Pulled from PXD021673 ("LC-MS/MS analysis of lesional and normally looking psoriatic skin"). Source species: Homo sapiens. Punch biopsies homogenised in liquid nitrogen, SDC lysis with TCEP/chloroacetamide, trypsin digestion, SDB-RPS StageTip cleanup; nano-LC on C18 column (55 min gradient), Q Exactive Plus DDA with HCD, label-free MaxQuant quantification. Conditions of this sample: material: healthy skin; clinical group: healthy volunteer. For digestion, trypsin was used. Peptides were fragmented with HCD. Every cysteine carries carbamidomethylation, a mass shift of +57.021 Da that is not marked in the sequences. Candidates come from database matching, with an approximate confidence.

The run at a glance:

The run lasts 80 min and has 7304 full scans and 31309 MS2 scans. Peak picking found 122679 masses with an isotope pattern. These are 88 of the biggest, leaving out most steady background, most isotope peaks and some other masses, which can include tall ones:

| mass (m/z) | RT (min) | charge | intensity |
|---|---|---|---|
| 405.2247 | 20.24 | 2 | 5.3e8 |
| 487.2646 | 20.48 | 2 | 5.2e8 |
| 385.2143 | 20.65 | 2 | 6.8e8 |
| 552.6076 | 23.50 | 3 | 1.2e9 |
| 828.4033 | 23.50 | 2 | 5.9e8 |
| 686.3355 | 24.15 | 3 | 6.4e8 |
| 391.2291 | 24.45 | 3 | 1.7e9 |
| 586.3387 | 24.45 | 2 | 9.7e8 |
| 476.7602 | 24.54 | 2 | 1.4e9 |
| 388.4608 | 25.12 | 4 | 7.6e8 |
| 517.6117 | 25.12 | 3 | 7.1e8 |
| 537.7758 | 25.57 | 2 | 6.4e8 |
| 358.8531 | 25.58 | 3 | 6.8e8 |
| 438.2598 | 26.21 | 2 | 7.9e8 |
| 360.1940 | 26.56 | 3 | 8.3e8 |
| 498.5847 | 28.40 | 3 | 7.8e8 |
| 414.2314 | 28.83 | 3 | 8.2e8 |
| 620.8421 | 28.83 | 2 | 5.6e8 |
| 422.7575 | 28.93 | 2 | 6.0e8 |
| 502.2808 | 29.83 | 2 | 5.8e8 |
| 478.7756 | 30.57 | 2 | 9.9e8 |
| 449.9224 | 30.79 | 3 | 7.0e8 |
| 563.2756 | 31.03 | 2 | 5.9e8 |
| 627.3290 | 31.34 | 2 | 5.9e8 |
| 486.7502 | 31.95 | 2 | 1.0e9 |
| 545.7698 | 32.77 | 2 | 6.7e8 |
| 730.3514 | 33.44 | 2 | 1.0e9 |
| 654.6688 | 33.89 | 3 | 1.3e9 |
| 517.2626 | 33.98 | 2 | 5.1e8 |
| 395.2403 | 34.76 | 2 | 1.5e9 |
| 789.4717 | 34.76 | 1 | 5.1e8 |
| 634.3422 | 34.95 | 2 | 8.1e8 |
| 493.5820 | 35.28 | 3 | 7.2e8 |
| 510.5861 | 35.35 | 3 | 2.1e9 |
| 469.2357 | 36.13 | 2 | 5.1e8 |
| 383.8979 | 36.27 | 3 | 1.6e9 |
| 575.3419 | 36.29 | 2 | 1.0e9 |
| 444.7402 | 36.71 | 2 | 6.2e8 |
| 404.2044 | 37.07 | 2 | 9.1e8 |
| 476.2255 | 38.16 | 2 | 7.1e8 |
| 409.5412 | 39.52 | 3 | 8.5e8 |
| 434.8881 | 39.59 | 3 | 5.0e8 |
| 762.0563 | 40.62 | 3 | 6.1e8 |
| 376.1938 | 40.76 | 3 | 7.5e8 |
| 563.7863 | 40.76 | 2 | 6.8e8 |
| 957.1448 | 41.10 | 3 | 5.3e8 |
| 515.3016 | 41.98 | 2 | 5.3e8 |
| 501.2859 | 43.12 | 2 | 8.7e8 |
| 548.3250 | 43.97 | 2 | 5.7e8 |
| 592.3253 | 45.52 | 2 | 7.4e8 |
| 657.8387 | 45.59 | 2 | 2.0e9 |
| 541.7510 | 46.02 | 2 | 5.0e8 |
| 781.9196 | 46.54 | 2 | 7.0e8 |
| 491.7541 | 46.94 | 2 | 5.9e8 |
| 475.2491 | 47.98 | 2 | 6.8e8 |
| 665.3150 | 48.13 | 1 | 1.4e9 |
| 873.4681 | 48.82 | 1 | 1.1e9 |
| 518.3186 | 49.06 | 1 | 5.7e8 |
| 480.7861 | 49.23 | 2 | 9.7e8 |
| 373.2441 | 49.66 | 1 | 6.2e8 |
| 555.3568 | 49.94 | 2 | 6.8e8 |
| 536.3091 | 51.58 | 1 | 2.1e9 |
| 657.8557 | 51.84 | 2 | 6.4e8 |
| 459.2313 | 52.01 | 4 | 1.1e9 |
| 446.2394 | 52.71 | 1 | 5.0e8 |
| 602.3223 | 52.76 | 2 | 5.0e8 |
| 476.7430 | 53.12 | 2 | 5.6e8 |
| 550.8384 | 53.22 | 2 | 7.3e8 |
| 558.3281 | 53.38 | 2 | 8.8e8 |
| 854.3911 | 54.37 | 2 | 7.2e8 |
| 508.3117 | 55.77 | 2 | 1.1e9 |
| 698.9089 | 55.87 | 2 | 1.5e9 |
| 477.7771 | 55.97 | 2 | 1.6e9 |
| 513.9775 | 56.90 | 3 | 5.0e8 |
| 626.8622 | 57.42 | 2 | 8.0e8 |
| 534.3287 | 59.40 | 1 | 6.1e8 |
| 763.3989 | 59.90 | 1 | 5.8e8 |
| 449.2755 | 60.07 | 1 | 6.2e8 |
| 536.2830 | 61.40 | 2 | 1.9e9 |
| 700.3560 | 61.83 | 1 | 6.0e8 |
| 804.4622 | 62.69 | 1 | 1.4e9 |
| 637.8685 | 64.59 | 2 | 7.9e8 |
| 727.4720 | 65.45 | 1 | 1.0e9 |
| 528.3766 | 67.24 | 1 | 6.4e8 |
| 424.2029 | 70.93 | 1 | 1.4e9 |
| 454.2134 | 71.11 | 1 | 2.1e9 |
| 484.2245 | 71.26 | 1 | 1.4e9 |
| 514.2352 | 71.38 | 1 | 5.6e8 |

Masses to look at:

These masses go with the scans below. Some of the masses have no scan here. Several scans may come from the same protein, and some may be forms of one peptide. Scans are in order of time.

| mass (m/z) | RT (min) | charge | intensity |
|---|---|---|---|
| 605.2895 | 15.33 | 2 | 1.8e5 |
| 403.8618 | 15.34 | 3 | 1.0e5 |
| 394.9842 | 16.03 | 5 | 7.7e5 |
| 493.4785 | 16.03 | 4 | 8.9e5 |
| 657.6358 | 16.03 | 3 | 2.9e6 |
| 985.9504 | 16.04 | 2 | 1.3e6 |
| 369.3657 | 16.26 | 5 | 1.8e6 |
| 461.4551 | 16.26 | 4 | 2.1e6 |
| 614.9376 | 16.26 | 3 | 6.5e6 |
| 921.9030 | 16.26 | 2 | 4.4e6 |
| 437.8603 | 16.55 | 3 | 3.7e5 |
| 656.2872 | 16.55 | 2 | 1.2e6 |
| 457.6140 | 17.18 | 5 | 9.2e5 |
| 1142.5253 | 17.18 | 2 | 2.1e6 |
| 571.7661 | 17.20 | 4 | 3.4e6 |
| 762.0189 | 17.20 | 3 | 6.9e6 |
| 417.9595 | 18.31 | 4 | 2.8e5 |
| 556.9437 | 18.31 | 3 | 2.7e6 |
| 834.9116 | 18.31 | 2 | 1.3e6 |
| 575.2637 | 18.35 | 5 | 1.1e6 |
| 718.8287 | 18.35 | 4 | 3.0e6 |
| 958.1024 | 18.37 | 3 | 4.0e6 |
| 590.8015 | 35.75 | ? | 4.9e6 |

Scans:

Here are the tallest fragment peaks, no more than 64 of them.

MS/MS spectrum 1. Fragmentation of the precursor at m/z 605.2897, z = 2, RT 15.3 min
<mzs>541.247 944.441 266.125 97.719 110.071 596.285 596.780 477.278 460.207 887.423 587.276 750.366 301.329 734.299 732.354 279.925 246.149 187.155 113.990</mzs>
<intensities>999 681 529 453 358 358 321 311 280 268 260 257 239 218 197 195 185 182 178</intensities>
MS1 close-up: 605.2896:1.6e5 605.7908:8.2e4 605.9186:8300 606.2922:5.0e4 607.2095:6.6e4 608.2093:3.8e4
Identified fragments:
477.278: y4
750.366: y7
887.423: y8
944.441: y9
541.247: y10 2+
266.125: b3
460.207: b5
732.354: y7-H2O
596.285: prec-H2O 2+
596.780: prec-NH3 2+
110.071: imm H
First choice: AGHGHSADSSRK (confidence 0.90)
Source protein: Filaggrin (FLG, P20930)

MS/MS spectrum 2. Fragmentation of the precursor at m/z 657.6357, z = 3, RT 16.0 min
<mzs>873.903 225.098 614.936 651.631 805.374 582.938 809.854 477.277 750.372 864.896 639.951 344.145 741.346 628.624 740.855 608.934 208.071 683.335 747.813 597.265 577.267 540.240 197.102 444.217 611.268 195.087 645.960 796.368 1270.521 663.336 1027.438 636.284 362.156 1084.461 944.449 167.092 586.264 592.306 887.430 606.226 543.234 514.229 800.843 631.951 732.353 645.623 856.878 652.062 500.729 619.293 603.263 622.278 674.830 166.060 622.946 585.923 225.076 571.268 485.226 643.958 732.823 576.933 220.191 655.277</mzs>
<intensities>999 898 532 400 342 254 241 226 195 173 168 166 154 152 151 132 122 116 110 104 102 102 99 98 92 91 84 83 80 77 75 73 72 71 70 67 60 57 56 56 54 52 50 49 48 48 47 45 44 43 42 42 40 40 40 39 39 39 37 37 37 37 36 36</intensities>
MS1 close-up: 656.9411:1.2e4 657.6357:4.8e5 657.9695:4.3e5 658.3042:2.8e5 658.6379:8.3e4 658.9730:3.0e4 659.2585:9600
Against scan 1, this peptide measures about 761.32 Da heavier. Shared peaks include that scan's y4, y7, y8 and y9. Shifted by that mass: that scan's b3 to 1027.438 (b9 here).
Identified fragments:
477.277: y4
592.306: y5
663.336: y6
750.372: y7
887.430: y8
444.217: y8 2+
944.449: y9
683.335: y13 2+
740.855: y14 2+
805.374: y15 2+
873.903: y16 2+
582.938: y16 3+
628.624: y17 3+
225.098: b2
362.156: b3
606.226: b5
1027.438: b9
514.229: b9 2+
1084.461: b10
611.268: b11 2+
747.813: b14 2+
732.353: y7-H2O
674.830: y13-NH3 2+
796.368: y15-H2O 2+
864.896: y16-H2O 2+
344.145: b3-H2O
197.102: a2
651.631: prec-H2O 3+
167.092: int GH-CO
195.087: int GH
First choice: SHHEDRAGHGHSADSSRK (confidence 0.99)
Source protein: Filaggrin (FLG, P20930)

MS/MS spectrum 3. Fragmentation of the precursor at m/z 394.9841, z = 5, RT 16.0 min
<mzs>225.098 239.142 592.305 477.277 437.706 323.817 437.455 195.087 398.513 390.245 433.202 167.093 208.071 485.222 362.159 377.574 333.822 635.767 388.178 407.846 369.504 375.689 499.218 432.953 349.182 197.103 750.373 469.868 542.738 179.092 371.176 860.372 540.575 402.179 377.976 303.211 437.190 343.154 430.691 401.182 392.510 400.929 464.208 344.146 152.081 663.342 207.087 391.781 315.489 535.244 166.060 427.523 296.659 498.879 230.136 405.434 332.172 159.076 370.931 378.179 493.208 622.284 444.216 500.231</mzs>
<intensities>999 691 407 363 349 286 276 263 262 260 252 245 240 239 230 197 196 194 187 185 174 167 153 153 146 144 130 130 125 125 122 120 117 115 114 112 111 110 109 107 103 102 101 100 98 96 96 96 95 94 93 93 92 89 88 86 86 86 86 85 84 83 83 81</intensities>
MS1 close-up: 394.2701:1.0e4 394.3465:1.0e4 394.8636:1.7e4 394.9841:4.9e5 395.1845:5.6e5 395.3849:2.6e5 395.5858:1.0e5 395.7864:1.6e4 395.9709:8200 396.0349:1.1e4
Same neutral mass as scan 2, in a different charge state and at about the same time. Shared peaks include that scan's b2, b3, y4, y5, y6, y7 and y8 2+.
Identified fragments:
303.211: y2
390.245: y3
477.277: y4
239.142: y4 2+
592.305: y5
296.659: y5 2+
663.342: y6
332.172: y6 2+
750.373: y7
375.689: y7 2+
444.216: y8 2+
315.489: y9 3+
225.098: b2
362.159: b3
343.154: b9 3+
542.738: b10 2+
407.846: b11 3+
498.879: b14 3+
230.136: y4-H2O 2+
207.087: b2-H2O
344.146: b3-H2O
197.103: a2
159.076: int SA
167.093: int GH-CO
195.087: int GH
First choice: SHHEDRAGHGHSADSSRK (confidence 0.99)
Source protein: Filaggrin (FLG, P20930)

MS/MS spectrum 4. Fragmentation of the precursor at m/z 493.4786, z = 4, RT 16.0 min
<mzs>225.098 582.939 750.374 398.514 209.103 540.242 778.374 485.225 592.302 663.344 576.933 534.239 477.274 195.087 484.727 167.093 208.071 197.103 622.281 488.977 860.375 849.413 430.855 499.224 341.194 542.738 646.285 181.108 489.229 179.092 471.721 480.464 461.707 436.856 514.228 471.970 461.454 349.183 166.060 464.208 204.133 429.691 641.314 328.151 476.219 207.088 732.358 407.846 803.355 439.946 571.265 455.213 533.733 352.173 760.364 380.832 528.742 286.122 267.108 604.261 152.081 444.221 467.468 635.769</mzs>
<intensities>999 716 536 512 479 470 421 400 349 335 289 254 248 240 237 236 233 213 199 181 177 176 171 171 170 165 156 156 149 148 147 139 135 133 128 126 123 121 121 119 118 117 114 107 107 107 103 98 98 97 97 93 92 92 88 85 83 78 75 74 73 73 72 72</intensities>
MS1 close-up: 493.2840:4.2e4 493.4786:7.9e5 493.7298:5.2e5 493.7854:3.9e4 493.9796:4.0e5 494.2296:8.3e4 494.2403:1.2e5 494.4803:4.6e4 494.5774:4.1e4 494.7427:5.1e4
Same neutral mass as scan 2, in a different charge state and at about the same time. Shared peaks include scan 2's b2, b9 2+, y4, y5, y6, y7, y8 2+ and y16 3+.
Identified fragments:
477.274: y4
592.302: y5
663.344: y6
750.374: y7
444.221: y8 2+
582.939: y16 3+
471.721: y17 4+
225.098: b2
514.228: b9 2+
542.738: b10 2+
407.846: b11 3+
436.856: b12 3+
732.358: y7-H2O
207.088: b2-H2O
533.733: b10-H2O 2+
197.103: a2
488.977: prec-H2O 4+
489.229: prec-NH3 4+
471.970: y17 4+ isotope
First choice: SHHEDRAGHGHSADSSRK (confidence 0.90)
Source protein: Filaggrin (FLG, P20930)
Probable co-eluting peptide: HAHYHHGK (2+), giving y2 204.133, b2 209.103, y3 341.194, y5 641.314, b5 646.285, y6 778.374, y7 849.413

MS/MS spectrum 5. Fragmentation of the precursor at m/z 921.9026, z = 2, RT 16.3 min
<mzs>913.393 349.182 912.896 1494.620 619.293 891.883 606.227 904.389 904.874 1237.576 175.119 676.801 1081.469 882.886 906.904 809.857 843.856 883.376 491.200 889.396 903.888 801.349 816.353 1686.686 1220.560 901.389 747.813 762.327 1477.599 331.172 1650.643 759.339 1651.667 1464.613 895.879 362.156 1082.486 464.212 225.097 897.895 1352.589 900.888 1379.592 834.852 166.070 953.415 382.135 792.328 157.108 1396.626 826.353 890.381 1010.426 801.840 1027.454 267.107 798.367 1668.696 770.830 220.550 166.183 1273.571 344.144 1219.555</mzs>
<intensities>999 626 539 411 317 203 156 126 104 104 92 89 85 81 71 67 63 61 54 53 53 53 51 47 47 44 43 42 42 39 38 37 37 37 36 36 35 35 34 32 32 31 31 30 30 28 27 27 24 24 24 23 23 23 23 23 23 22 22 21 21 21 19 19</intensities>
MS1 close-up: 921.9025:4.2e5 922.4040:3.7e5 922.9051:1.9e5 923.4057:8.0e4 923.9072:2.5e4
Against scan 3, the neutral mass is about 128.09 Da lighter. Recurring here: scan 3's b2 and b3. Moved by the same mass: scan 3's y2 to 175.119 (y1 here), y4 to 349.182 (y3 here), y5 to 464.212 (y4 here).
Identified fragments:
175.119: y1
349.182: y3
464.212: y4
759.339: y7
816.353: y8
953.415: y9
1010.426: y10
1081.469: y11
1237.576: y12
619.293: y12 2+
1352.589: y13
676.801: y13 2+
809.857: y15 2+
225.097: b2
362.156: b3
491.200: b4
606.227: b5
762.327: b6
890.381: b8
1027.454: b9
1379.592: b13
1494.620: b14
747.813: b14 2+
1668.696: b16
834.852: b16 2+
157.108: y1-H2O
331.172: y3-H2O
1219.555: y12-H2O
1220.560: y12-NH3
1464.613: y14-NH3
801.349: y15-NH3 2+
344.144: b3-H2O
1477.599: b14-NH3
1650.643: b16-H2O
1651.667: b16-NH3
912.896: prec-H2O 2+
913.393: prec-NH3 2+
267.107: int HE
382.135: int HED
First choice: SHHEDRAGHGHSADSSR (confidence 0.99)
Source protein: Filaggrin (FLG, P20930)

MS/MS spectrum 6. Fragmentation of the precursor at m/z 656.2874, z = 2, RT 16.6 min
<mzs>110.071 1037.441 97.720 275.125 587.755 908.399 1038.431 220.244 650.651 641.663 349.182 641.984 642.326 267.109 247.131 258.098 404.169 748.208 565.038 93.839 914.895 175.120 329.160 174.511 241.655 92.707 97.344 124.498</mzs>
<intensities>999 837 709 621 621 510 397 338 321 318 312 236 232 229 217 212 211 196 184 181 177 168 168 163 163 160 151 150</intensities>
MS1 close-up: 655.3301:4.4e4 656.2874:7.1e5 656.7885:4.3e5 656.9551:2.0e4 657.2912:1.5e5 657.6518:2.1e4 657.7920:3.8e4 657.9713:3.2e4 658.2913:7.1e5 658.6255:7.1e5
Identified fragments:
175.120: y1
349.182: y3
908.399: y9
1037.441: y10
587.755: y11 2+
275.125: b2
404.169: b3
247.131: a2
267.109: int HE
110.071: imm H
First choice: HHEASSQADSSR (confidence 0.90)
Source protein: Filaggrin (FLG, P20930)

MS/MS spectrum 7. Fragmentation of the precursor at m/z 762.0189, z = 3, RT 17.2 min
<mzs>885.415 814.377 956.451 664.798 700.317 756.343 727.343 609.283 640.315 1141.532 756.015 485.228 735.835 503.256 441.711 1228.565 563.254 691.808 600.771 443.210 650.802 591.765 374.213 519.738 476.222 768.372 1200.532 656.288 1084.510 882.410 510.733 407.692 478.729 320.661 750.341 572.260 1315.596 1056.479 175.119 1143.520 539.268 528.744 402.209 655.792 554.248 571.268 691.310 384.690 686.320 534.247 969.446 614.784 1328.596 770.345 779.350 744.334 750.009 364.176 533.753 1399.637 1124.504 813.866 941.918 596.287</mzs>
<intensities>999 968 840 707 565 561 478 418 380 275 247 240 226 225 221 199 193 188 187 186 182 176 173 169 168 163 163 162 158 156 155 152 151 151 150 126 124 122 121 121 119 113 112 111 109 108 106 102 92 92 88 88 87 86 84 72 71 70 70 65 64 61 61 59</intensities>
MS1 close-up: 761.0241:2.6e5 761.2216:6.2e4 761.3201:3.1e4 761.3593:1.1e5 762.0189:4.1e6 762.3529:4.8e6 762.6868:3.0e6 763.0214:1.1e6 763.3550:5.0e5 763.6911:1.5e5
Identified fragments:
175.119: y1
374.213: y3
503.256: y4
727.343: y6
364.176: y6 2+
814.377: y7
407.692: y7 2+
885.415: y8
443.210: y8 2+
956.451: y9
478.729: y9 2+
1084.510: y10
1141.532: y11
571.268: y11 2+
1228.565: y12
614.784: y12 2+
1315.596: y13
941.918: y18 2+
402.209: b4
539.268: b5
640.315: b6
320.661: b6 2+
768.372: b7
384.690: b7 2+
882.410: b8
441.711: b8 2+
969.446: b9
485.228: b9 2+
1056.479: b10
528.744: b10 2+
1143.520: b11
572.260: b11 2+
1200.532: b12
600.771: b12 2+
1328.596: b13
664.798: b13 2+
1399.637: b14
700.317: b14 2+
735.835: b15 2+
779.350: b16 2+
533.753: y10-H2O 2+
534.247: y10-NH3 2+
1124.504: y11-NH3
476.222: b9-H2O 2+
519.738: b10-H2O 2+
563.254: b11-H2O 2+
591.765: b12-H2O 2+
655.792: b13-H2O 2+
656.288: b13-NH3 2+
691.310: b14-H2O 2+
691.808: b14-NH3 2+
770.345: b16-H2O 2+
813.866: b17-H2O 2+
756.015: prec-H2O 3+
756.343: prec-NH3 3+
First choice: SGTRHTQNSSSGQAASSHEQAR (confidence 0.99)
Source protein: Filaggrin (FLG, P20930)

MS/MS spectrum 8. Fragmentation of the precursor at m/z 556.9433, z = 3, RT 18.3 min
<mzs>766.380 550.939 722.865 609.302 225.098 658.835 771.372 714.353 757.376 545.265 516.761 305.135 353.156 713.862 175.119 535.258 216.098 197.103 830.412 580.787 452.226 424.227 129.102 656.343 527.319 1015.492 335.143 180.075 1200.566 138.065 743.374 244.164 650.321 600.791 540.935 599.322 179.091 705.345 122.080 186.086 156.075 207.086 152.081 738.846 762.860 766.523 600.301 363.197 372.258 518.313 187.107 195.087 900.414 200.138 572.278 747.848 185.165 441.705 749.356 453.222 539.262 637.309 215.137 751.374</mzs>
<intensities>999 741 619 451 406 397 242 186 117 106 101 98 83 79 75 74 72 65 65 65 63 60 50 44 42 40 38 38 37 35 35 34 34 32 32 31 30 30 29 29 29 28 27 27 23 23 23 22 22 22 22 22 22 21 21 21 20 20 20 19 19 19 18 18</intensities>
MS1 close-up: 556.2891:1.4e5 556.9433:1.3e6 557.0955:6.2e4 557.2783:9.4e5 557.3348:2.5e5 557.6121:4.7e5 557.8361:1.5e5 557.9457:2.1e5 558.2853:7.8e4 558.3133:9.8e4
Identified fragments:
175.119: y1
363.197: y3
516.761: y10 2+
580.787: y11 2+
609.302: y12 2+
658.835: y13 2+
722.865: y14 2+
766.380: y15 2+
225.098: b2
353.156: b3
452.226: b4
637.309: b6
747.848: b15 2+
599.322: y5-NH3
656.343: y6-NH3
743.374: y7-NH3
830.412: y8-NH3
1015.492: y10-NH3
572.278: y11-NH3 2+
1200.566: y12-NH3
600.301: y12-H2O 2+
600.791: y12-NH3 2+
650.321: y13-NH3 2+
713.862: y14-H2O 2+
714.353: y14-NH3 2+
757.376: y15-H2O 2+
207.086: b2-H2O
335.143: b3-H2O
738.846: b15-H2O 2+
197.103: a2
424.227: a4
550.939: prec-H2O 3+
186.086: int GQ
216.098: int SQ
First choice: HSQVGQGQSSGPRTSR (confidence 0.99)
Source protein: Filaggrin (FLG, P20930)

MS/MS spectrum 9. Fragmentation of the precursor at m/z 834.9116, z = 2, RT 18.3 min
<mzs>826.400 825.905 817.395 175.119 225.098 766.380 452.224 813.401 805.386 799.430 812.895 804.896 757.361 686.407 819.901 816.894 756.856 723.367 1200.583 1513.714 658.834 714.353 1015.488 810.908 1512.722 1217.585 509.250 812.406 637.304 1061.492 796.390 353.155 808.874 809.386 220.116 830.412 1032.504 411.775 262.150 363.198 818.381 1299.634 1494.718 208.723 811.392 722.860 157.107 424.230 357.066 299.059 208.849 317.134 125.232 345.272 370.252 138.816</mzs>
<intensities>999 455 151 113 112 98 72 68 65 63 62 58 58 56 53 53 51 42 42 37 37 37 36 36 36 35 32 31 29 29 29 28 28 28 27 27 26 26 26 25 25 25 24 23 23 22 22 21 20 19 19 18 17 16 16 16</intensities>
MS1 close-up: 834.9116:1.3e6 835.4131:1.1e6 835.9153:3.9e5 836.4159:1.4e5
Same neutral mass as scan 8, at another charge and at about the same time. The peaks in common include scan 8's b3, b4, b6, y1, y3, y13 2+, y14 2+ and y15 2+.
Identified fragments:
175.119: y1
262.150: y2
363.198: y3
1032.504: y10
1217.585: y12
658.834: y13 2+
722.860: y14 2+
766.380: y15 2+
225.098: b2
353.155: b3
452.224: b4
509.250: b5
637.304: b6
1494.718: b15
157.107: y1-H2O
830.412: y8-NH3
1015.488: y10-NH3
1200.583: y12-NH3
1299.634: y13-NH3
714.353: y14-NH3 2+
424.230: a4
825.905: prec-H2O 2+
826.400: prec-NH3 2+
First choice: HSQVGQGQSSGPRTSR (confidence 0.99)
Source protein: Filaggrin (FLG, P20930)

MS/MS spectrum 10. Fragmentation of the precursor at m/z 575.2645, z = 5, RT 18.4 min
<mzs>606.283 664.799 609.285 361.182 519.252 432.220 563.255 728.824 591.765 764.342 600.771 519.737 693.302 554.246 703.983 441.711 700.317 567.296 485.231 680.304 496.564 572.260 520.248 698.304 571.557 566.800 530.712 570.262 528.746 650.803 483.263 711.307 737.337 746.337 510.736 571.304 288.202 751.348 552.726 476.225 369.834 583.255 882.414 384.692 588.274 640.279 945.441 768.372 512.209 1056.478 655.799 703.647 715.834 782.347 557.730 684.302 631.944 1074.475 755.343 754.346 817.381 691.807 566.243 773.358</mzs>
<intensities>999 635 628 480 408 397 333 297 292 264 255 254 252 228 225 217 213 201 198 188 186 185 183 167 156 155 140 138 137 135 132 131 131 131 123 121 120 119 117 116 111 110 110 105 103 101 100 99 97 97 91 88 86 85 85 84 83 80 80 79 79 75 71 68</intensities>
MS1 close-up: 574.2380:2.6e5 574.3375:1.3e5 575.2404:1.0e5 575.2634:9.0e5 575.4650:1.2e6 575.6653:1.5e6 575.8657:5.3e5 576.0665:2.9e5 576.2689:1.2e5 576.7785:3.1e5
Relative to scan 7, this peptide measures about 588.25 Da heavier. Shared peaks include scan 7's b8 2+, b9 2+, b10, b10 2+, b11 2+, b12 2+, b13 2+ and b14 2+. Shifted by that mass, divided by the ion's charge: scan 7's y8 2+ to 737.337 (y14 2+ here).
Identified fragments:
361.182: y3
432.220: y4
519.252: y5
606.283: y6
737.337: y14 2+
768.372: b7
384.692: b7 2+
882.414: b8
441.711: b8 2+
485.231: b9 2+
1056.478: b10
528.746: b10 2+
572.260: b11 2+
600.771: b12 2+
664.799: b13 2+
700.317: b14 2+
588.274: y6-H2O
945.441: y9-NH3
1074.475: y10-NH3
693.302: y13-NH3 2+
728.824: y14-NH3 2+
764.342: y15-NH3 2+
751.348: b7-NH3
476.225: b9-H2O 2+
519.737: b10-H2O 2+
563.255: b11-H2O 2+
591.765: b12-H2O 2+
655.799: b13-H2O 2+
691.807: b14-NH3 2+
First choice: SGTRHTQNSSSGQAASSHEQ(deam)ARSSAGER (confidence 0.90)
Source protein: Filaggrin (FLG, P20930)

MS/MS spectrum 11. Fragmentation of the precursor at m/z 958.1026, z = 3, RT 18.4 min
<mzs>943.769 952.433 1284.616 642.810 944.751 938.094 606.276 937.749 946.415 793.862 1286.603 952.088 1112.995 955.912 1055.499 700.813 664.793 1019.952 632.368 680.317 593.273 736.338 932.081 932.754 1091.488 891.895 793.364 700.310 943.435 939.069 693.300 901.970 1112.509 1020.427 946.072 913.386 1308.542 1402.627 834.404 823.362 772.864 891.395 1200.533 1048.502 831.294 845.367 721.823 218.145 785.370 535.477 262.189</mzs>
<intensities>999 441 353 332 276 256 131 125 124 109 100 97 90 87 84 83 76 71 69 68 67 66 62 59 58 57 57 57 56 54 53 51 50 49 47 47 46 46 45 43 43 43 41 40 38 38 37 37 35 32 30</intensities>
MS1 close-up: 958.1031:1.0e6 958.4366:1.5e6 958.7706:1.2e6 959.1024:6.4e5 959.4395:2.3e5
Identified fragments:
606.276: y6
834.404: y8
1091.488: y10
1402.627: y13
772.864: y15 2+
952.433: y19 2+
1200.533: b12
664.793: b13 2+
700.310: b14 2+
891.395: b18 2+
955.912: b19 2+
1019.952: b20 2+
693.300: y13-NH3 2+
943.435: y19-H2O 2+
952.088: prec-H2O 3+
700.813: b14 2+ isotope
891.895: b18 2+ isotope
First choice: SGTRHTQNSSSGQAASSHEQAR(cit)SSAGER (confidence 0.40)
Source protein: Filaggrin (FLG, P20930), if the peptide is right

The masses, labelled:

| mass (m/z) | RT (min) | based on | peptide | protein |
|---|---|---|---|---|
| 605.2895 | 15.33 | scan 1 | AGHGHSADSSRK | FLG |
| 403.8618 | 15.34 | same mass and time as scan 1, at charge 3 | AGHGHSADSSRK | FLG |
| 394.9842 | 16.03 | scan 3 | SHHEDRAGHGHSADSSRK | FLG |
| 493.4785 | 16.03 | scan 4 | SHHEDRAGHGHSADSSRK | FLG |
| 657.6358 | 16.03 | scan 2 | SHHEDRAGHGHSADSSRK | FLG |
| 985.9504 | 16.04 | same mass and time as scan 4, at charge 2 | SHHEDRAGHGHSADSSRK | FLG |
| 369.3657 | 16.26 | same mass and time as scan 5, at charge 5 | SHHEDRAGHGHSADSSR | FLG |
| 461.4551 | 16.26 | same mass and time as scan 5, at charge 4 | SHHEDRAGHGHSADSSR | FLG |
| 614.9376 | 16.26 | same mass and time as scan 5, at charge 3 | SHHEDRAGHGHSADSSR | FLG |
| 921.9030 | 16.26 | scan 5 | SHHEDRAGHGHSADSSR | FLG |
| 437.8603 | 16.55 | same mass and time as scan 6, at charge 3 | HHEASSQADSSR | FLG |
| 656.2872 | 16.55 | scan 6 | HHEASSQADSSR | FLG |
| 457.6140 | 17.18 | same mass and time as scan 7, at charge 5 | SGTRHTQNSSSGQAASSHEQAR | FLG |
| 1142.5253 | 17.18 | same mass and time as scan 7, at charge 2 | SGTRHTQNSSSGQAASSHEQAR | FLG |
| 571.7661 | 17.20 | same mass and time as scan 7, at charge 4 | SGTRHTQNSSSGQAASSHEQAR | FLG |
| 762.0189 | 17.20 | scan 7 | SGTRHTQNSSSGQAASSHEQAR | FLG |
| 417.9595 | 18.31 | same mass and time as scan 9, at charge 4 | HSQVGQGQSSGPRTSR | FLG |
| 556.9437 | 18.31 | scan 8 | HSQVGQGQSSGPRTSR | FLG |
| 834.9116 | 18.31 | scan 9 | HSQVGQGQSSGPRTSR | FLG |
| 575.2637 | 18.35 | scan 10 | SGTRHTQNSSSGQAASSHEQ(deam)ARSSAGER | FLG |
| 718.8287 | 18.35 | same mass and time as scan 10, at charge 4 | SGTRHTQNSSSGQAASSHEQ(deam)ARSSAGER | FLG |
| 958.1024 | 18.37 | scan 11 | SGTRHTQNSSSGQAASSHEQAR(cit)SSAGER (only a guess) | FLG, if the peptide is right |
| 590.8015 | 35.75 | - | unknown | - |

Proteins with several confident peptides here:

- Scans 1, 2, 3, 4, 5, 6, 7, 8, 9 and 10: 7 peptides of Filaggrin (FLG, P20930). These scans cover residues 588-615 and 662-707 of its 4061 residues. Scan 11 may belong here too.